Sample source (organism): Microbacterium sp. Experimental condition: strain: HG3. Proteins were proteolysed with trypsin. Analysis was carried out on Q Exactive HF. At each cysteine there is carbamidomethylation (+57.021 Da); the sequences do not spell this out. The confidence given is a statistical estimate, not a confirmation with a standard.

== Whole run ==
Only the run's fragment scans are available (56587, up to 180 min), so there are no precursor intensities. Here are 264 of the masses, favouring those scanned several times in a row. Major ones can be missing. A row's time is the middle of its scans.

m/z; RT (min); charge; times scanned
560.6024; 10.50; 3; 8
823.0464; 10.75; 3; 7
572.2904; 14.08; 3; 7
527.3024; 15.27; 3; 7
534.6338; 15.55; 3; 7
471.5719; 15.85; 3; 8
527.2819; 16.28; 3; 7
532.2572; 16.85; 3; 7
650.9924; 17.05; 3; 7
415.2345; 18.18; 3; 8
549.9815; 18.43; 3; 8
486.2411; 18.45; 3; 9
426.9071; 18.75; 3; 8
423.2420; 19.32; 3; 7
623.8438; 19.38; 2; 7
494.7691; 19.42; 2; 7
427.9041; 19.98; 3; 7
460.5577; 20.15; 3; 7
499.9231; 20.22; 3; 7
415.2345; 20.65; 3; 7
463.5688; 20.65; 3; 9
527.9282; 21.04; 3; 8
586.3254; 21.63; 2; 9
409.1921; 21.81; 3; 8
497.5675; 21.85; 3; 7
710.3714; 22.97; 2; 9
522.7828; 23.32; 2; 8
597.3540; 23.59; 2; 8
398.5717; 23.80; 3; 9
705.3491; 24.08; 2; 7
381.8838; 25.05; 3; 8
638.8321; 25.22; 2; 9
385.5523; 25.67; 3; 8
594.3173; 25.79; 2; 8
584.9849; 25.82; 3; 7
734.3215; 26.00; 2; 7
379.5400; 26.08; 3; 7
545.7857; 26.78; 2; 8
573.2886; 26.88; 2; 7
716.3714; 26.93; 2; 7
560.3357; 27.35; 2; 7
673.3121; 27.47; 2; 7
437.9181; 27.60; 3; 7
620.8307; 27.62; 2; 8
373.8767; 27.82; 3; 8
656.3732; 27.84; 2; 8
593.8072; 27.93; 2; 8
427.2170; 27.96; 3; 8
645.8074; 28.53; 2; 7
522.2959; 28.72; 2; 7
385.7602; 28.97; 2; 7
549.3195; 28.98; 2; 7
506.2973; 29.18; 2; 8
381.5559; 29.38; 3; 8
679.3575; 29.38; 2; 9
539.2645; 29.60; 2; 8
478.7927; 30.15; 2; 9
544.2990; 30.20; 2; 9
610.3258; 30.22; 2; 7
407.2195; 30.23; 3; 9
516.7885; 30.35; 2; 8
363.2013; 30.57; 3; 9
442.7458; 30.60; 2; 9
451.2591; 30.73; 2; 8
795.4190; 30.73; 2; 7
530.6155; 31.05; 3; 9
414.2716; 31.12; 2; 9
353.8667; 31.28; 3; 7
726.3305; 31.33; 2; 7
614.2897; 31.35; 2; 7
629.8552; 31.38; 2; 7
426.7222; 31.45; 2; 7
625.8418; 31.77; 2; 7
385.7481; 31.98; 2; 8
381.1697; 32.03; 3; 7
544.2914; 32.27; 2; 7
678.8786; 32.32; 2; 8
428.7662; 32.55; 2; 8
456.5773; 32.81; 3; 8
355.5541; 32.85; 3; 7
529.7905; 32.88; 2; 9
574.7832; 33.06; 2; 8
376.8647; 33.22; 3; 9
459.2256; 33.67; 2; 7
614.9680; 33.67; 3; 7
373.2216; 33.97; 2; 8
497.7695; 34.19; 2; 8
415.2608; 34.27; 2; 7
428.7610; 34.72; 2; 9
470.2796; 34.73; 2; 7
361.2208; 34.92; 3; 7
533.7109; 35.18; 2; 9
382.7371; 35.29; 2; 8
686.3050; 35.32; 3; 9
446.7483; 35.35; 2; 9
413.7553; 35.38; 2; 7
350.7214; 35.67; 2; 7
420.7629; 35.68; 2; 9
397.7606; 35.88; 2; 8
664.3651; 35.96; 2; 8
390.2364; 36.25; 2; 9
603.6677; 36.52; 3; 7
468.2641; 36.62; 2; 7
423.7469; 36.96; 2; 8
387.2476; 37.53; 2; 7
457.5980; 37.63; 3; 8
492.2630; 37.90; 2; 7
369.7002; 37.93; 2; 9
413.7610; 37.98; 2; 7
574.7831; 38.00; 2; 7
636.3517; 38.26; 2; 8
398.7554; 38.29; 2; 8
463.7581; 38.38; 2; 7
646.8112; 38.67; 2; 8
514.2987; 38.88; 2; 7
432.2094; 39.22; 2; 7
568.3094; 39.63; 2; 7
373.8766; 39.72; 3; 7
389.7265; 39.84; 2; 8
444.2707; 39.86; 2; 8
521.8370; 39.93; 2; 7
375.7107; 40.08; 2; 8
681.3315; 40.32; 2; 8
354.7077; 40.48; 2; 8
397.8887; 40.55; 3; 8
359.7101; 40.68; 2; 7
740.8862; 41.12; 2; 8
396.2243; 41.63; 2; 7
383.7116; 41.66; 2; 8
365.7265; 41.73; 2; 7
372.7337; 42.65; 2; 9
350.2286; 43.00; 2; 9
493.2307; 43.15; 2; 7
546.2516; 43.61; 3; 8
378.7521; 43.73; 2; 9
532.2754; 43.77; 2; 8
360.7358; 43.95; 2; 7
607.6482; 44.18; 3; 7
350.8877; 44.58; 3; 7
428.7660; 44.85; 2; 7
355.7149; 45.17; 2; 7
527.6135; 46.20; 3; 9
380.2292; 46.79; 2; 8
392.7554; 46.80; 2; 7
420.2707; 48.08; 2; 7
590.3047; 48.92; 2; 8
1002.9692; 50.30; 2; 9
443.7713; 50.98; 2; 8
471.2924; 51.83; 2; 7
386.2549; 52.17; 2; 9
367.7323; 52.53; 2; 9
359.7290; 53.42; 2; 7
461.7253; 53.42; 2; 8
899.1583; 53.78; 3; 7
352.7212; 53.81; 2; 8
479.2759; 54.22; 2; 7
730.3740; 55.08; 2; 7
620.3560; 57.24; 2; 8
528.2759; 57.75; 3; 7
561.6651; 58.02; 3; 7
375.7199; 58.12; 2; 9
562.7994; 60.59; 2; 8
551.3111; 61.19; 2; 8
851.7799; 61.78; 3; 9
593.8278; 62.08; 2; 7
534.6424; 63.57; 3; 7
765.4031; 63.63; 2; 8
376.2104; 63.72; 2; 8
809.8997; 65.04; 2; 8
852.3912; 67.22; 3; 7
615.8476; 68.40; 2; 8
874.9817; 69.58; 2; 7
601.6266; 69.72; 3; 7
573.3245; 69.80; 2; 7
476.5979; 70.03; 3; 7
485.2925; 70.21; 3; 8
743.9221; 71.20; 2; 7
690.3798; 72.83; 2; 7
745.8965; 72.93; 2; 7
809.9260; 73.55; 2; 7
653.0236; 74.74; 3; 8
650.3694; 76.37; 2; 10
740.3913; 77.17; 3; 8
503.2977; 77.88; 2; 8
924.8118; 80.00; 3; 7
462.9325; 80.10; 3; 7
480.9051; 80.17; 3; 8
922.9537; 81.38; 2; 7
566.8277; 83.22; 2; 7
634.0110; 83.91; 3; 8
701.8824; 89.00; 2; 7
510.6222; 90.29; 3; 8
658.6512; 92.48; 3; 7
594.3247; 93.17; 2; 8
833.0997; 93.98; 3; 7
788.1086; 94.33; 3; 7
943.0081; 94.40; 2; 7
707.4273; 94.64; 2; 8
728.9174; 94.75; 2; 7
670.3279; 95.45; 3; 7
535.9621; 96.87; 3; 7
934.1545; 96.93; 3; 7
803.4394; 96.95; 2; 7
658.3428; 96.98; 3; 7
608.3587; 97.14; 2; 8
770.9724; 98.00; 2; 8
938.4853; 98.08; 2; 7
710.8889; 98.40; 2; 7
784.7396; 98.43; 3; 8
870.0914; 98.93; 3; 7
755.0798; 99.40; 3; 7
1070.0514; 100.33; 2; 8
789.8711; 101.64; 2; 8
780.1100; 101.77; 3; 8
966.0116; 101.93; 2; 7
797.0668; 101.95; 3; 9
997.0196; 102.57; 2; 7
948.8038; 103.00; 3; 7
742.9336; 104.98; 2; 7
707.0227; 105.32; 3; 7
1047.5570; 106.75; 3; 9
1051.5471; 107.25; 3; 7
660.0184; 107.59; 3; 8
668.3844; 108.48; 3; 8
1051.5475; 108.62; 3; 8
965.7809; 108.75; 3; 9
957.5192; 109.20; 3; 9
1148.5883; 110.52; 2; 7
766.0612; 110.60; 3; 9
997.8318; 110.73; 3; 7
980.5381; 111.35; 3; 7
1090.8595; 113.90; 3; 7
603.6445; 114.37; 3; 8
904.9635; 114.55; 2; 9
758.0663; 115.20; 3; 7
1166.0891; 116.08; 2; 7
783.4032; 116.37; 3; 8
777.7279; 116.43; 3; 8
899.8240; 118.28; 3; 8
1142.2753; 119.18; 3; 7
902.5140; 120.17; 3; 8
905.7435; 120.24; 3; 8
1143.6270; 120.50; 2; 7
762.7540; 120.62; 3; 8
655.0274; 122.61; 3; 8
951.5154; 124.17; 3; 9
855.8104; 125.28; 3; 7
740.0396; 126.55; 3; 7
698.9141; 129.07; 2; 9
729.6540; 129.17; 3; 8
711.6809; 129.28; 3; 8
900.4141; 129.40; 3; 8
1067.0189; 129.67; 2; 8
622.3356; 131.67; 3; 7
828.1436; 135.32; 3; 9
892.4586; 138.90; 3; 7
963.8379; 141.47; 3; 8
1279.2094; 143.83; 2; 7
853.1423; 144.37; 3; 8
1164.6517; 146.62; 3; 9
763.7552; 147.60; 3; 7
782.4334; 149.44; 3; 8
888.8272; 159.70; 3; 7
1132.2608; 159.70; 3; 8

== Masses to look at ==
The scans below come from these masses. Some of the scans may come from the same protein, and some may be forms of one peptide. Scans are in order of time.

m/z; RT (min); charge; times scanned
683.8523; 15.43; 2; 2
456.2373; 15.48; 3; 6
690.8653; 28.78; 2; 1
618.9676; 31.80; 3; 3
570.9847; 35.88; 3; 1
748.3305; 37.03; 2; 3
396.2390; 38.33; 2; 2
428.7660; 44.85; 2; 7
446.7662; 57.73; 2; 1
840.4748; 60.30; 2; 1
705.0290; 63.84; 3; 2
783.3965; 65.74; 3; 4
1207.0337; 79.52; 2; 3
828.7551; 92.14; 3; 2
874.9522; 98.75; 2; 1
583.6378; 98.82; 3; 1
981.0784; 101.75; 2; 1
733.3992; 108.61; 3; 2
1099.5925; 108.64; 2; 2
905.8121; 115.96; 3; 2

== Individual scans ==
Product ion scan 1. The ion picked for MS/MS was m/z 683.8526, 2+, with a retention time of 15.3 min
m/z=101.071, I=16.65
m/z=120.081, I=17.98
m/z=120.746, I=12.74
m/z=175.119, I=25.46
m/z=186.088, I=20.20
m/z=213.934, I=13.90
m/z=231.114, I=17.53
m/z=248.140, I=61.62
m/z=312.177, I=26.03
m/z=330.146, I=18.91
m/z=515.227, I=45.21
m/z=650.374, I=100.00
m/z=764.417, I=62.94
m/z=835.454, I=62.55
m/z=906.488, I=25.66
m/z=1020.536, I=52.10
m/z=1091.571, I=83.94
Matches:
* QFANAANPQIHR [0.99]
Annotated peaks:
a_1	101.071
imm. F	120.081
y_1	175.119
int AN	186.088
a_2	248.140
y_2	312.177
b_3-NH3	330.146
b_5-NH3	515.227
y_5	650.374
y_6	764.417
y_7	835.454
y_8	906.488
y_9	1020.536
y_10	1091.571

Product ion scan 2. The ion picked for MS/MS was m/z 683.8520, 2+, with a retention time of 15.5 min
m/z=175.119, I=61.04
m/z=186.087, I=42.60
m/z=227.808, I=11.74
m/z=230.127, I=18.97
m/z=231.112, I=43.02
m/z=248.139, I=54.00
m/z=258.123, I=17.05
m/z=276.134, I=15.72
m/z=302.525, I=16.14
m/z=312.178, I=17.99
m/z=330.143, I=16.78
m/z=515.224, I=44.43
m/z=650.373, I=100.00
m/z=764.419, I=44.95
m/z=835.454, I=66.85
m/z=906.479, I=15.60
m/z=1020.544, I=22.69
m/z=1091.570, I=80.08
The same precursor as scan 1 and at about the same time. The peaks in common include scan 1's y_1, y_2, y_5, y_6, y_7 and y_10.
Matches:
* QFANAANPQIHR [0.99]
Annotated peaks:
y_1	175.119
int AN	186.087
a_2	248.139
b_2-H2O	258.123
b_2	276.134
y_2	312.178
b_3-NH3	330.143
b_5-NH3	515.224
y_5	650.373
y_6	764.419
y_7	835.454
y_10	1091.570

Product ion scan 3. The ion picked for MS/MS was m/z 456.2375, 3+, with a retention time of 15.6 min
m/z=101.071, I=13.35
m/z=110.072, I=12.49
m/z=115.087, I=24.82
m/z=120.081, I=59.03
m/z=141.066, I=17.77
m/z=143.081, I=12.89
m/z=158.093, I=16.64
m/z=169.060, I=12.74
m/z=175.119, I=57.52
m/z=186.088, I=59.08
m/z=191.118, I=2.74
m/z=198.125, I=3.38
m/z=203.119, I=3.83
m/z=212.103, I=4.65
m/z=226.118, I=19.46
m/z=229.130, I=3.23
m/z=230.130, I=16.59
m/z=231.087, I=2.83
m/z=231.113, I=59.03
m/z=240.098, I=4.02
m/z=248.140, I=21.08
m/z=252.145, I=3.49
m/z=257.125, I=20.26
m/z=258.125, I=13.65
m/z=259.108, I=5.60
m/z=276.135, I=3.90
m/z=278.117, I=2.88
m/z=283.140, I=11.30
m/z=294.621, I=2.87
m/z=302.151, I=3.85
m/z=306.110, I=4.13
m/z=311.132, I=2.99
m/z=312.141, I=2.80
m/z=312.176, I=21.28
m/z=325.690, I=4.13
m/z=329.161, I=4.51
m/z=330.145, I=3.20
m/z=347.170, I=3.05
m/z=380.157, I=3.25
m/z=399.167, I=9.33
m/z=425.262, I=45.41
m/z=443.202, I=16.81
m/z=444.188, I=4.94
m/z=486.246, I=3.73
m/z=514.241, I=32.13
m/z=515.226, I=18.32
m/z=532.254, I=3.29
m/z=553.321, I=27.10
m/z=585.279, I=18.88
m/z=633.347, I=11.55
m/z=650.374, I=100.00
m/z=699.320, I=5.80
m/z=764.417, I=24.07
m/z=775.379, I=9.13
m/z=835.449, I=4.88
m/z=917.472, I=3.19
The same neutral mass as scan 1, in a different charge state and at about the same time. Recurring here: scan 1's y_1, y_2, y_5, y_6 and y_7.
Matches:
* QFANAANPQIHR [0.99]
Annotated peaks:
a_1	101.071
imm. H	110.072
int AA-CO	115.087
imm. F	120.081
int AA	143.081
y_1-NH3	158.093
y_1	175.119
int AN	186.088
int PQ-CO	198.125
int NP	212.103
int PQ	226.118
a_2	248.140
int ANA	257.125
b_2-H2O	258.125
b_2-NH3	259.108
b_2	276.135
int ANP	283.140
y_2	312.176
y_5²⁺	325.690
b_3-H2O	329.161
b_3-NH3	330.145
b_3	347.170
y_3	425.262
b_4-H2O	443.202
b_4-NH3	444.188
b_5-H2O	514.241
b_5-NH3	515.226
b_5	532.254
y_4	553.321
b_6-H2O	585.279
y_5-NH3	633.347
y_5	650.374
b_7-H2O	699.320
y_6	764.417
y_7	835.449

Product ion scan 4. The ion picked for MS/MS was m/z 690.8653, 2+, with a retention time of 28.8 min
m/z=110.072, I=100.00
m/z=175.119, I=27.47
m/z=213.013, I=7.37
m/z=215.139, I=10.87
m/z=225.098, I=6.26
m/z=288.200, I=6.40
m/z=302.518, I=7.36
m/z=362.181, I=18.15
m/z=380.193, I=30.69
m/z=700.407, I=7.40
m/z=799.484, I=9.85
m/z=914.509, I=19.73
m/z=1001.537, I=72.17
Matches:
* ELHSDVQNAVLR [0.99]
Annotated peaks:
imm. H	110.072
y_1	175.119
a_2	215.139
int HS	225.098
y_2	288.200
b_3-H2O	362.181
b_3	380.193
y_6	700.407
y_7	799.484
y_8	914.509
y_9	1001.537

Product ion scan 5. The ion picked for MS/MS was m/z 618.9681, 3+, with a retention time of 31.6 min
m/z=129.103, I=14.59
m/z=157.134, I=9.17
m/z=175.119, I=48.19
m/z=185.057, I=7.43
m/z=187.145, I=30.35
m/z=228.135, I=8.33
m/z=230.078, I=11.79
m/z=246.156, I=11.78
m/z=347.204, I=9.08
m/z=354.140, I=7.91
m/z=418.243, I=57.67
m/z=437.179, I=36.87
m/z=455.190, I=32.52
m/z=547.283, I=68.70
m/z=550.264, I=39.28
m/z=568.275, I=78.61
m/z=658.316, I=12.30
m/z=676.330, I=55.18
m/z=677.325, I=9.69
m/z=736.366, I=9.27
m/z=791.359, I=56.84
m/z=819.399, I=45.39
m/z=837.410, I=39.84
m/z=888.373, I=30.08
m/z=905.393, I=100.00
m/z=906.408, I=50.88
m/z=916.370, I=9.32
Matches:
* TDHTLPATINDEEATAR [0.99]
Annotated peaks:
y_1	175.119
int IN	228.135
int ND	230.078
y_2	246.156
y_3	347.204
b_3	354.140
y_4	418.243
b_4-H2O	437.179
b_4	455.190
y_5	547.283
b_5-H2O	550.264
b_5	568.275
y_6-H2O	658.316
y_6	676.330
b_7	736.366
y_7	791.359
b_8-H2O	819.399
b_8	837.410
y_8-NH3	888.373
y_8	905.393

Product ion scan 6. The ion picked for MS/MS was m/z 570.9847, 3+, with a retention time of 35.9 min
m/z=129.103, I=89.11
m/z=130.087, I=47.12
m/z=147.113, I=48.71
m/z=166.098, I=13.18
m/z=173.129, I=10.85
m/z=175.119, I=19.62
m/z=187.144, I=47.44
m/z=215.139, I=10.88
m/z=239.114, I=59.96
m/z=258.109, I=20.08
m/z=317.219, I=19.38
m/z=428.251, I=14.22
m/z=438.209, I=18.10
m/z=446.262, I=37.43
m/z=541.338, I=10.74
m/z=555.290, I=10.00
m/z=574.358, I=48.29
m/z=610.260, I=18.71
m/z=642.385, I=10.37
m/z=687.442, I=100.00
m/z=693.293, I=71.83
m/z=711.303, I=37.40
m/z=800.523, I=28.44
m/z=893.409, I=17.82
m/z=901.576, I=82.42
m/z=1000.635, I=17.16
Matches:
* HTAQDGTVTILKEGLK [0.99]
Annotated peaks:
y_1-H2O	129.103
y_1-NH3	130.087
y_1	147.113
int TI-CO	187.144
int TI	215.139
b_2	239.114
y_3	317.219
y_4-H2O	428.251
b_4	438.209
y_4	446.262
y_5	574.358
b_6	610.260
y_6	687.442
b_7-H2O	693.293
b_7	711.303
y_7	800.523
b_9-H2O	893.409
y_8	901.576
y_9	1000.635

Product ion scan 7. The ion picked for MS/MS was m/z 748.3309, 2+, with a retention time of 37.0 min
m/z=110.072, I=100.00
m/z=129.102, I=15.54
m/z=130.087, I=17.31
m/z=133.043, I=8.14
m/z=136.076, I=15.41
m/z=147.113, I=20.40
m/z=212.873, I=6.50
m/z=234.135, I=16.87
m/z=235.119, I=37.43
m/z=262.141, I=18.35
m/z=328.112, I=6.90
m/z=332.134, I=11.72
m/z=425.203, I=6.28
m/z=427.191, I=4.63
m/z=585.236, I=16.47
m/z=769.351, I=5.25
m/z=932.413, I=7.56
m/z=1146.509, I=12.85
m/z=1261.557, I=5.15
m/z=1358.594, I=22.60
Matches:
* HPDDVYALCYDK [0.99]
Source protein: Alpha/beta fold hydrolase (PWF71_07475, A0AAJ5VE28, Microbacterium maritypicum)
Annotated peaks:
imm. H	110.072
y_1-H2O	129.102
y_1-NH3	130.087
imm. C(cam)	133.043
imm. Y	136.076
y_1	147.113
b_2	235.119
y_2	262.141
int PDD	328.112
b_3-H2O	332.134
y_3	425.203
y_4	585.236
y_6	769.351
y_7	932.413
y_9	1146.509
y_10	1261.557
y_11	1358.594

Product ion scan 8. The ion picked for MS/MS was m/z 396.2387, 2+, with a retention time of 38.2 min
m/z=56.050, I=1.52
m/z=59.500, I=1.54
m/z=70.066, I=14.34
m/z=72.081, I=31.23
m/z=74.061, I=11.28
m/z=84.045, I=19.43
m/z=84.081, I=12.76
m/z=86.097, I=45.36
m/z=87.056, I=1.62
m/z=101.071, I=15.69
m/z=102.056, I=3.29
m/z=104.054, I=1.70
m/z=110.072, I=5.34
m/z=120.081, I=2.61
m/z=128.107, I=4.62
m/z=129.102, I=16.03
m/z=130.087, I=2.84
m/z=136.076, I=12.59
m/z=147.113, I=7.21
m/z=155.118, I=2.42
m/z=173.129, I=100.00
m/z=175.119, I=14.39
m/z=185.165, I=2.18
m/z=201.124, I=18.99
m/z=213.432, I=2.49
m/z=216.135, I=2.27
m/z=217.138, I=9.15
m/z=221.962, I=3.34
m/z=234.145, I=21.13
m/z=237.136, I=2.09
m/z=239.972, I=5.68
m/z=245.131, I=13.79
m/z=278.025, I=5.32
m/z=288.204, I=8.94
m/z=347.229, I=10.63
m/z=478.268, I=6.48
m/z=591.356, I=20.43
Matches:
* TVLMLSK [0.99]
Source protein: Glycosyl transferase (F6W70_07770, A0AAD4A058, Microbacterium maritypicum)
Annotated peaks:
imm. V	72.081
a_1	74.061
imm. K-NH3	84.081
imm. L/I	86.097
imm. M	104.054
y_1-H2O	129.102
y_1-NH3	130.087
y_1	147.113
a_2	173.129
b_2	201.124
y_2-H2O	216.135
int LM-CO	217.138
y_2	234.145
int LM	245.131
y_3	347.229
y_4	478.268
y_5	591.356

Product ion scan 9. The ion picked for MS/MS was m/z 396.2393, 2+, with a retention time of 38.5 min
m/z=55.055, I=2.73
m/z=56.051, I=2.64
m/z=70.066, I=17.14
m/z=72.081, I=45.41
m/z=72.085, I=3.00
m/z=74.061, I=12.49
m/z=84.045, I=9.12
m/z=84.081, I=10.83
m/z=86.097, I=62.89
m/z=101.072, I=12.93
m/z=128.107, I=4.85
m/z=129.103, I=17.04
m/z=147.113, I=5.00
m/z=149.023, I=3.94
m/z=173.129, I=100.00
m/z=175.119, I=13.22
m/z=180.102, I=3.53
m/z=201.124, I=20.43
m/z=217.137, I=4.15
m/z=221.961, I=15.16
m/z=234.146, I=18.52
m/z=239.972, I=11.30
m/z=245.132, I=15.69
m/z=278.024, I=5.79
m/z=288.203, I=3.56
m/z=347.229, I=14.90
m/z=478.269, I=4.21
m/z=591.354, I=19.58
The same precursor as scan 8 and at about the same time. Shared peaks include scan 8's b_2, y_1, y_2, y_3, y_4 and y_5.
Matches:
* TVLMLSK [0.99]
Source protein: Glycosyl transferase (F6W70_07770, A0AAD4A058, Microbacterium maritypicum)
Annotated peaks:
imm. V	72.081
a_1	74.061
imm. K-NH3	84.081
imm. L/I	86.097
y_1-H2O	129.103
y_1	147.113
a_2	173.129
b_2	201.124
int LM-CO	217.137
y_2	234.146
int LM	245.132
y_3	347.229
y_4	478.269
y_5	591.354

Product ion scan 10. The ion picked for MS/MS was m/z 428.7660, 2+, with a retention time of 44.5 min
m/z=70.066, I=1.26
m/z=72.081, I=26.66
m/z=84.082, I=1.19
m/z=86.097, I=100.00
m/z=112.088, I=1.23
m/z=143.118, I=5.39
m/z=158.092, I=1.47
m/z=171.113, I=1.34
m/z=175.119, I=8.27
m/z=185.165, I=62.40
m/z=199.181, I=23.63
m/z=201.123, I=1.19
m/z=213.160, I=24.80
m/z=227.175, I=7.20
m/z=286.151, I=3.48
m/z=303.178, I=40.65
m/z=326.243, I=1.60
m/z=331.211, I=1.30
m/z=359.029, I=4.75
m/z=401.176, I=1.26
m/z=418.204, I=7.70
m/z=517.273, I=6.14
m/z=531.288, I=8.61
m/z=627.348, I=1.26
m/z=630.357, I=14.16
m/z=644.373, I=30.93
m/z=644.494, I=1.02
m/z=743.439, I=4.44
Matches:
* LVLLDQR [0.75]
* IVLLDQR [0.25]
These differ only by I and L, which have the same mass.
Source protein: Alpha/beta fold hydrolase (PWF71_07475, A0AAJ5VE28, Microbacterium maritypicum)
Annotated peaks (first sequence):
imm. V	72.081
imm. L/I	86.097
imm. R-NH3	112.088
y_1-NH3	158.092
y_1	175.119
a_2	185.165
int LL-CO	199.181
b_2	213.160
int LL	227.175
y_2-NH3	286.151
y_2	303.178
b_3	326.243
y_3-NH3	401.176
y_3	418.204
y_4	531.288
y_5-NH3	627.348
y_5	644.373
y_6	743.439

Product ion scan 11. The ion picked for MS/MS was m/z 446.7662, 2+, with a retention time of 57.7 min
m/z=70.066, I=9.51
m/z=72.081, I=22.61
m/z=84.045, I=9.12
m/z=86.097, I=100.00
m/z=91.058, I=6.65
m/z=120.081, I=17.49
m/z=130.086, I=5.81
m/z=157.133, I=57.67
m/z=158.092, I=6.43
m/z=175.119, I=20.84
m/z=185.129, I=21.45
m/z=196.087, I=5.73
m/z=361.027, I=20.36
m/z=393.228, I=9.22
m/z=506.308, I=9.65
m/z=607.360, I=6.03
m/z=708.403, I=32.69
Matches:
* ALTTLFAR [0.99]
Annotated peaks:
imm. L/I	86.097
imm. F	120.081
a_2	157.133
y_1-NH3	158.092
y_1	175.119
b_2	185.129
y_3	393.228
y_4	506.308
y_5	607.360
y_6	708.403

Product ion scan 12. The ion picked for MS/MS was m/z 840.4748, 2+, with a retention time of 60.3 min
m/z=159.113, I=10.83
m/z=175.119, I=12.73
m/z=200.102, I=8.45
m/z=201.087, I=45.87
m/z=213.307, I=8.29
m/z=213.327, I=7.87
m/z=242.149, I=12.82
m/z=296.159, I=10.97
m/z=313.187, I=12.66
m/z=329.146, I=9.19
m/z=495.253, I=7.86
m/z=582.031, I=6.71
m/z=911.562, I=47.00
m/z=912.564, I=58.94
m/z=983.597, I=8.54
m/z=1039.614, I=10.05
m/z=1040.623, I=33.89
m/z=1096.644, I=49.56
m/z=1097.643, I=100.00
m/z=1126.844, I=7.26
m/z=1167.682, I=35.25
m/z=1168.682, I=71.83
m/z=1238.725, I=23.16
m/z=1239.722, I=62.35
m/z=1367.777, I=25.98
Matches:
* EAIQAAGGAPVQLTVVR [0.90]
Annotated peaks:
y_1	175.119
int AAG	200.102
b_2	201.087
b_3-H2O	296.159
int AIQ	313.187
b_5-H2O	495.253
y_8	911.562
y_10	1039.614
y_11	1096.644
y_12	1167.682
y_13	1238.725

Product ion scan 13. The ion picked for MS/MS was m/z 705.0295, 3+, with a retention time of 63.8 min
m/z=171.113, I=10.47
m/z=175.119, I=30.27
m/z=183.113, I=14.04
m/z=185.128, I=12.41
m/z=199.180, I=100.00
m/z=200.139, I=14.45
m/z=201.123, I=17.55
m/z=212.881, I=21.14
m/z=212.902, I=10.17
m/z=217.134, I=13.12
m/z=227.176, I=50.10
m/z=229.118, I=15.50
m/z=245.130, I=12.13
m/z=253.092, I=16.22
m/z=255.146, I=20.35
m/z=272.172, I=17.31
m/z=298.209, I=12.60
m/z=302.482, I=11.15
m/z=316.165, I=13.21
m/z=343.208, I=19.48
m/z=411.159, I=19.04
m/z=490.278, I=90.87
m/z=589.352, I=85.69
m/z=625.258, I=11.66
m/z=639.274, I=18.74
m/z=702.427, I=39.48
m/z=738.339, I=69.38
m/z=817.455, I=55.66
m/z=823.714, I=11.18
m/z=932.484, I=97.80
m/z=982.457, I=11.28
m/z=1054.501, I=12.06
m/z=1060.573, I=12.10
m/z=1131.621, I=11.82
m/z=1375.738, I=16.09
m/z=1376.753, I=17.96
Matches:
* IDGTHDVPFAKDDIVFAPR [0.99]
Annotated peaks:
y_1	175.119
int AK	200.139
a_2	201.123
int PF-CO	217.134
b_2	229.118
int PF	245.130
int HD	253.092
y_2-NH3	255.146
y_2	272.172
int PFA	316.165
y_3	343.208
int DGTH	411.159
y_4	490.278
y_5	589.352
b_6	639.274
y_6	702.427
b_7	738.339
y_7	817.455
y_8	932.484
b_9	982.457
y_9	1060.573
y_10	1131.621
y_12	1375.738

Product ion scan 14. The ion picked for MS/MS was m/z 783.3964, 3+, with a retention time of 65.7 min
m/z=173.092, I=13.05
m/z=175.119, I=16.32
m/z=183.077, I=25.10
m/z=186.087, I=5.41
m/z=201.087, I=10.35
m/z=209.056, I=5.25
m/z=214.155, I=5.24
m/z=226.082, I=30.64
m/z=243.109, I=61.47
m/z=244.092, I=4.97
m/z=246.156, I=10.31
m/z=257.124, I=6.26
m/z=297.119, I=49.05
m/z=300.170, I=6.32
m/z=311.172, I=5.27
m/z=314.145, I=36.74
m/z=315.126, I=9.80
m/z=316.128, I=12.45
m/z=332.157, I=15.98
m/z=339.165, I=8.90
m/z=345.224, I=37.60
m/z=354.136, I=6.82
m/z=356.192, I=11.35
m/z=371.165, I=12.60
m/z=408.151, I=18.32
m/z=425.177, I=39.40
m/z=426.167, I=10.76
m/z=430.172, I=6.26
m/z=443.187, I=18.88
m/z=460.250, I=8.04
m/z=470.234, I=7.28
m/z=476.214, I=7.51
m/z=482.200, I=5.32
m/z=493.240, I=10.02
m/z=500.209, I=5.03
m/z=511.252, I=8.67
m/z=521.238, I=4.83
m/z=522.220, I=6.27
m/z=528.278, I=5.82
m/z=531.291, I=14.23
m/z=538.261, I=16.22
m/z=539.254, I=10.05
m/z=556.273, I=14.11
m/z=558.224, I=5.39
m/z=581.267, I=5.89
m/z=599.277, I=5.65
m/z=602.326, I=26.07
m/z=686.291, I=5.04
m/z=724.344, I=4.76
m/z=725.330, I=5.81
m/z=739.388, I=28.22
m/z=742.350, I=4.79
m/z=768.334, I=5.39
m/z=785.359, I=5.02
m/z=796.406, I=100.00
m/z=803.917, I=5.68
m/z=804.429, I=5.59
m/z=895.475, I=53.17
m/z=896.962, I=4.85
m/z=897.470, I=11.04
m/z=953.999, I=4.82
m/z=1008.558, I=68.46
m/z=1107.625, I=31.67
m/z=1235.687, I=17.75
Matches:
* EANQLWENQQVLVGHAADVAR [0.99]
Annotated peaks:
a_2	173.092
y_1	175.119
b_2-H2O	183.077
int AN	186.087
b_2	201.087
int EN-H2O	226.082
int NQ	243.109
int EN	244.092
y_2	246.156
int QQ	257.124
b_3-H2O	297.119
int LW	300.170
int ANQ	314.145
b_3	315.126
int WE	316.128
y_3	345.224
int NQL	356.192
int NQQ	371.165
b_4-H2O	425.177
b_4-NH3	426.167
int WEN	430.172
b_4	443.187
y_4	460.250
int NQQV	470.234
int ENQQ	500.209
a_5	528.278
y_5	531.291
b_5-H2O	538.261
b_5-NH3	539.254
b_5	556.273
y_6	602.326
b_6-H2O	724.344
b_6-NH3	725.330
y_7	739.388
b_6	742.350
y_8	796.406
y_15²⁺	803.917
y_9	895.475
y_16²⁺	896.962
y_10	1008.558
y_11	1107.625
y_12	1235.687

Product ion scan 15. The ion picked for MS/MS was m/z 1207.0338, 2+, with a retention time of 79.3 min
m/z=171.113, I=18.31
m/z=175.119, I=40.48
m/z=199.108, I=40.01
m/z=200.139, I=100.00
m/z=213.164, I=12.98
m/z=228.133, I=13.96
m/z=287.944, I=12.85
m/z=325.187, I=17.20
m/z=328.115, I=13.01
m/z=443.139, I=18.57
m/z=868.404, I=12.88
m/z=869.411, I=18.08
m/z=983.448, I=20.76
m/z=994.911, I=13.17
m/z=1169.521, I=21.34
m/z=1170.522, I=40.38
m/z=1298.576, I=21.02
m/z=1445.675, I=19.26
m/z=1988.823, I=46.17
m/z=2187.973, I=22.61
Matches:
* NLPTPDDDTFQWDENSTYVR [0.90]
Annotated peaks:
int PT-CO	171.113
y_1	175.119
int PT	199.108
a_2	200.139
b_2	228.133
b_3	325.187
int PDD	328.115
int PDDD	443.139
y_7	868.404
y_8	983.448
y_9	1169.521

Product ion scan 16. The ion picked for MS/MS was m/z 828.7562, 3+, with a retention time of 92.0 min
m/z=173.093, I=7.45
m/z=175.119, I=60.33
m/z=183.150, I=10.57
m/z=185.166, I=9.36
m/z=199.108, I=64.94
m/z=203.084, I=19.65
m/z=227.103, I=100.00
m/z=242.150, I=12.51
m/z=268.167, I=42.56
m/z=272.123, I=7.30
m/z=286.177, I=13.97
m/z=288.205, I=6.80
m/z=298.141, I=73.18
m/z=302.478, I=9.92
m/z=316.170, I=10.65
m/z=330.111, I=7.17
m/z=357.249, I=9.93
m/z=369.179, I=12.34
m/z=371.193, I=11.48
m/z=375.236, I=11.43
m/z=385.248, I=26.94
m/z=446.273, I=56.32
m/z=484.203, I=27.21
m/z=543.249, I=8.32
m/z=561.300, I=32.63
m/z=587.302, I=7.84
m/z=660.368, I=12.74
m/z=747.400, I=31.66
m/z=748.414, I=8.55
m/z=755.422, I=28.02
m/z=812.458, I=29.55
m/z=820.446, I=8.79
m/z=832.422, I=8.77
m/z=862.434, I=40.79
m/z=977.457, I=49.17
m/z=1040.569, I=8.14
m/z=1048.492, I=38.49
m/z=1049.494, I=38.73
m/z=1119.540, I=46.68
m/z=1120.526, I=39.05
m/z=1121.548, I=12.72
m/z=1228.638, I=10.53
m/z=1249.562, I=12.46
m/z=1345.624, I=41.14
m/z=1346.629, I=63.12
Matches:
* ATLVLQEIDGVPEAADDSVDASLR [0.99]
Annotated peaks:
b_2	173.093
y_1	175.119
int PE-CO	199.108
int PE	227.103
int LQ	242.150
b_3-H2O	268.167
int DGV	272.123
b_3	286.177
y_2	288.205
int PEA	298.141
a_4	357.249
int DGVP	369.179
int LQE	371.193
y_3	375.236
b_4	385.248
y_4	446.273
int PEAAD	484.203
y_5	561.300
y_6	660.368
y_7	747.400
y_8	862.434
y_9	977.457
b_10	1040.569
y_10	1048.492
y_10 M+1	1049.494
y_11	1119.540
y_13	1345.624
y_13 M+1	1346.629

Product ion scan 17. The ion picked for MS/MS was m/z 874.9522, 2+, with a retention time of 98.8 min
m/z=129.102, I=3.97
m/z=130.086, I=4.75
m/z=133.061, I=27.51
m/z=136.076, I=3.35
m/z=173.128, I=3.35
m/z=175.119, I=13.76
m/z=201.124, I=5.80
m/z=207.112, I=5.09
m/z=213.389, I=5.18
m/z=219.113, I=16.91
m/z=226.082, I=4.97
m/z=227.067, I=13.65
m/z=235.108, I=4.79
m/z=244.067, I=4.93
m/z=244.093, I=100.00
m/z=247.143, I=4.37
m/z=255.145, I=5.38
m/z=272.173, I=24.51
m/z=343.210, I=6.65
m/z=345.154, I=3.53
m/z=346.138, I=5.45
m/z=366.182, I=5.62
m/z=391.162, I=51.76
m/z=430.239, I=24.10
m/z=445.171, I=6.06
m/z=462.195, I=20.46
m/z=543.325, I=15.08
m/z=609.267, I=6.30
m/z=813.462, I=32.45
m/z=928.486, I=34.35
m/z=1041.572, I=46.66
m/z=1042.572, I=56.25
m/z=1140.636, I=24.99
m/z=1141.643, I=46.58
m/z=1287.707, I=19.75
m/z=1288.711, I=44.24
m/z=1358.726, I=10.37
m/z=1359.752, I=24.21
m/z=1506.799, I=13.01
Matches:
* DQFAFVLDGNVISAPR [0.99]
Source protein: Protein translocase subunit SecD (secD, A0AAD4A056, Microbacterium maritypicum)
Annotated peaks:
int IS-CO	173.128
y_1	175.119
int IS	201.124
int FA	219.113
b_2-H2O	226.082
b_2-NH3	227.067
b_2	244.093
int FV	247.143
y_2-NH3	255.145
y_2	272.173
y_3	343.210
int FAF	366.182
b_3	391.162
y_4	430.239
b_4-NH3	445.171
b_4	462.195
y_5	543.325
b_5	609.267
y_8	813.462
y_9	928.486
y_10	1041.572
y_10 M+1	1042.572
y_11	1140.636
y_12	1287.707
y_13	1358.726

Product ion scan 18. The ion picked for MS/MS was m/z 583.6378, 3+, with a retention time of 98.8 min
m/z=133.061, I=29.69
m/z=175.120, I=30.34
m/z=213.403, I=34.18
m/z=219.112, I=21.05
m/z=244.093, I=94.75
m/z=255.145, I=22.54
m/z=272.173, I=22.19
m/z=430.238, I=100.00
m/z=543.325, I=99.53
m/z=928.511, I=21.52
Same neutral mass as scan 17, at another charge and at about the same time. Shared peaks include that scan's b_2, y_1, y_2, y_4 and y_5.
Matches:
* DQFAFVLDGNVISAPR [0.90]
Source protein: Protein translocase subunit SecD (secD, A0AAD4A056, Microbacterium maritypicum)
Annotated peaks:
y_1	175.120
int FA	219.112
b_2	244.093
y_2-NH3	255.145
y_2	272.173
y_4	430.238
y_5	543.325

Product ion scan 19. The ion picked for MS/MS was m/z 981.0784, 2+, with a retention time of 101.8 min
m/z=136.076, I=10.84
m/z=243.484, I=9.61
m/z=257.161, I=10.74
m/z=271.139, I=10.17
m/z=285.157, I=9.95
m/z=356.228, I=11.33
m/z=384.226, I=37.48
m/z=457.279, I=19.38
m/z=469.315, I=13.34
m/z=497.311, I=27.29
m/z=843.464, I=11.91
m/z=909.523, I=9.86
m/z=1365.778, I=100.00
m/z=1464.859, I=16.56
Matches:
* VLGGGIVPGAAILLSGEPGVGK [0.60]
Source protein: DNA repair protein RadA (radA, A0A4Y4B900, Microbacterium maritypicum), if the peptide is right
Annotated peaks:
int LGGG	285.157
a_5	356.228
b_5	384.226
y_5	457.279
a_6	469.315
b_6	497.311
y_9	843.464
y_15	1365.778
y_16	1464.859

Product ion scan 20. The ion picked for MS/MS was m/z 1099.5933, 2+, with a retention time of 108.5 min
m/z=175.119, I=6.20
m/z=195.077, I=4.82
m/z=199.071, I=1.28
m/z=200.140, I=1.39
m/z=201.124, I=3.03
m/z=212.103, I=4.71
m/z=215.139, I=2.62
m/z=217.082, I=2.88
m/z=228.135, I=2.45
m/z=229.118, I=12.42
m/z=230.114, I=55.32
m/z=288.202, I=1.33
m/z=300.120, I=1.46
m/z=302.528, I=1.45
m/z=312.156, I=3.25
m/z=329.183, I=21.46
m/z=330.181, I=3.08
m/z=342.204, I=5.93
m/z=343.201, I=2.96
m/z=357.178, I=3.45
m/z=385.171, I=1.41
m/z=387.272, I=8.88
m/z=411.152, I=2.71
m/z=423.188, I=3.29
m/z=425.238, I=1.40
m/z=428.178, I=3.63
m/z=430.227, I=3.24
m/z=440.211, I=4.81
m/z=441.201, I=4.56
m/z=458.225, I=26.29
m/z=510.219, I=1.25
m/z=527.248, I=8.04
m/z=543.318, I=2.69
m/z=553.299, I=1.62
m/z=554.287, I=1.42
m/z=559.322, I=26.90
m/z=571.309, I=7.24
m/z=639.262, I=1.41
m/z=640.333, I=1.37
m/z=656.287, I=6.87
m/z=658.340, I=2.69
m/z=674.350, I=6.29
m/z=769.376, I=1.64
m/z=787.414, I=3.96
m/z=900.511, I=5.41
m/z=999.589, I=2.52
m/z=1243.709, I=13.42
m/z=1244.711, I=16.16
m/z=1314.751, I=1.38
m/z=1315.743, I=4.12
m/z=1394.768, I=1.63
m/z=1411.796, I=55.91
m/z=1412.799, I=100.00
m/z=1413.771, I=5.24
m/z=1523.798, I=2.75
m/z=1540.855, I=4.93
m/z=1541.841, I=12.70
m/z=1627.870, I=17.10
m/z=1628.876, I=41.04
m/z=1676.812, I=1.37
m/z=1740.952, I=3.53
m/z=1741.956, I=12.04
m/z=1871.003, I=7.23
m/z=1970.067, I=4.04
Matches:
* TQVEISEPAPFVLIDGDVLR [0.75]
* TQVELSEPAPFVLIDGDVLR [0.25]
These differ only by I and L, which have the same mass.
Source protein: Glycosyl transferase (F6W70_07770, A0AAD4A058, Microbacterium maritypicum)
Annotated peaks (first sequence):
y_1	175.119
int SE-H2O	199.071
int QV-CO	200.140
int IS	201.124
b_2-H2O	212.103
int SE	217.082
int QV	228.135
int VE	229.118
b_2	230.114
y_2	288.202
b_3-NH3	312.156
b_3	329.183
int VEI	342.204
int QVE	357.178
int SEPA	385.171
y_3	387.272
b_4-H2O	440.211
b_4-NH3	441.201
b_4	458.225
a_5	543.318
b_5-H2O	553.299
b_5-NH3	554.287
y_5	559.322
b_5	571.309
b_6-H2O	640.333
b_6	658.340
y_6	674.350
b_7-H2O	769.376
y_8	900.511
y_9	999.589
y_11	1243.709
y_11 M+1	1244.711
y_12	1314.751
y_13-NH3	1394.768
y_13	1411.796
y_14-NH3	1523.798
y_14	1540.855
y_15	1627.870
y_16	1740.952

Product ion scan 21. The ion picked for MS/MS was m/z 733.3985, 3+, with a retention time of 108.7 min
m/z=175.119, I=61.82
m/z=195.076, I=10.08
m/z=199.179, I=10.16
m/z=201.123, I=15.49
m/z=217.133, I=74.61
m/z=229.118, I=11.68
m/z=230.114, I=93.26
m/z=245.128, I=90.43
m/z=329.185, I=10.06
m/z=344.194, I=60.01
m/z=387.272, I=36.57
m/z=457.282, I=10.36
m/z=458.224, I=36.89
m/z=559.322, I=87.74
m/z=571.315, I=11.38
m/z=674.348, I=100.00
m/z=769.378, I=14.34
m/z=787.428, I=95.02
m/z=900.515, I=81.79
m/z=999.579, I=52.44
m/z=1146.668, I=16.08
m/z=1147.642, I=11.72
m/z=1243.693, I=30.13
Matches:
* TQVEISEPAPFVLIDGDVLR [0.75]
* TQVELSEPAPFVLIDGDVLR [0.25]
These differ only by I and L, which have the same mass.
Source protein: Glycosyl transferase (F6W70_07770, A0AAD4A058, Microbacterium maritypicum)
Annotated peaks (first sequence):
y_1	175.119
int IS	201.123
int PF-CO	217.133
int VE	229.118
b_2	230.114
int PF	245.128
b_3	329.185
int PFV	344.194
y_3	387.272
int PFVL	457.282
b_4	458.224
y_5	559.322
b_5	571.315
y_6	674.348
b_7-H2O	769.378
y_7	787.428
y_8	900.515
y_9	999.579
y_10	1146.668
y_11	1243.693

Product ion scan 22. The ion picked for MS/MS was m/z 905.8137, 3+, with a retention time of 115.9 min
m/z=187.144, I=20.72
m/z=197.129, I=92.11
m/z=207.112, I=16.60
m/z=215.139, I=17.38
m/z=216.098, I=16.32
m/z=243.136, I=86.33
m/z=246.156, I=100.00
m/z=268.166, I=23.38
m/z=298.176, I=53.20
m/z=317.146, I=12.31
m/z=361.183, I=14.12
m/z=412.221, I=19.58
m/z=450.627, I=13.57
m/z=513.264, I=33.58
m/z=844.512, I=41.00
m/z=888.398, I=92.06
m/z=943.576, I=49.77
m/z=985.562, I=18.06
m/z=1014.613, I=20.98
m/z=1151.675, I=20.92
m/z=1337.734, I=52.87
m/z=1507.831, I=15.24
Matches:
* GIPVTNTPGANADAVADHAVGLMLAALR [0.90]
Source protein: Phosphoglycerate dehydrogenase (F6W70_01600, A0AAD3X353, Microbacterium maritypicum)
Annotated peaks:
b_3	268.166
int PVT	298.176
int TNT	317.146
int PVTN	412.221
int PVTNT	513.264
y_8	844.512
y_9	943.576
y_10	1014.613
y_11	1151.675
y_13	1337.734
y_15	1507.831

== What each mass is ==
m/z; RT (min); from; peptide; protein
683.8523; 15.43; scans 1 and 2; QFANAANPQIHR; -
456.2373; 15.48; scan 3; QFANAANPQIHR; -
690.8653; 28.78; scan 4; ELHSDVQNAVLR; -
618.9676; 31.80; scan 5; TDHTLPATINDEEATAR; -
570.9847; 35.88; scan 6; HTAQDGTVTILKEGLK; -
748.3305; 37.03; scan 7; HPDDVYALCYDK; Alpha/beta fold hydrolase (A0AAJ5VE28)
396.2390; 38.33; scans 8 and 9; TVLMLSK; Glycosyl transferase (A0AAD4A058)
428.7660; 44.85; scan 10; LVLLDQR (I or L uncertain); Alpha/beta fold hydrolase (A0AAJ5VE28)
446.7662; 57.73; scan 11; ALTTLFAR; -
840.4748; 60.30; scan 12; EAIQAAGGAPVQLTVVR; -
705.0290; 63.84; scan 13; IDGTHDVPFAKDDIVFAPR; -
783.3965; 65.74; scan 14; EANQLWENQQVLVGHAADVAR; -
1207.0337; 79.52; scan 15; NLPTPDDDTFQWDENSTYVR; -
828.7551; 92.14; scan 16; ATLVLQEIDGVPEAADDSVDASLR; -
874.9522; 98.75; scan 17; DQFAFVLDGNVISAPR; secD
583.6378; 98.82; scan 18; DQFAFVLDGNVISAPR; secD
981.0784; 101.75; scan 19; VLGGGIVPGAAILLSGEPGVGK (uncertain); radA, if the peptide is right
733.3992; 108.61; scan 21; TQVEISEPAPFVLIDGDVLR (I or L uncertain); Glycosyl transferase (A0AAD4A058)
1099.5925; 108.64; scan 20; TQVEISEPAPFVLIDGDVLR (I or L uncertain); Glycosyl transferase (A0AAD4A058)
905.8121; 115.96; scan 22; GIPVTNTPGANADAVADHAVGLMLAALR; Phosphoglycerate dehydrogenase (A0AAD3X353)

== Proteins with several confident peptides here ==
- Scans 7 and 10: 2 peptides of Alpha/beta fold hydrolase (PWF71_07475, A0AAJ5VE28, Microbacterium maritypicum). These scans cover residues 86-92 and 178-189 of its 417 residues.
- Scans 8, 9, 20 and 21: 2 peptides of Glycosyl transferase (F6W70_07770, A0AAD4A058, Microbacterium maritypicum). These scans cover residues 35-54 and 439-445 of its 661 residues.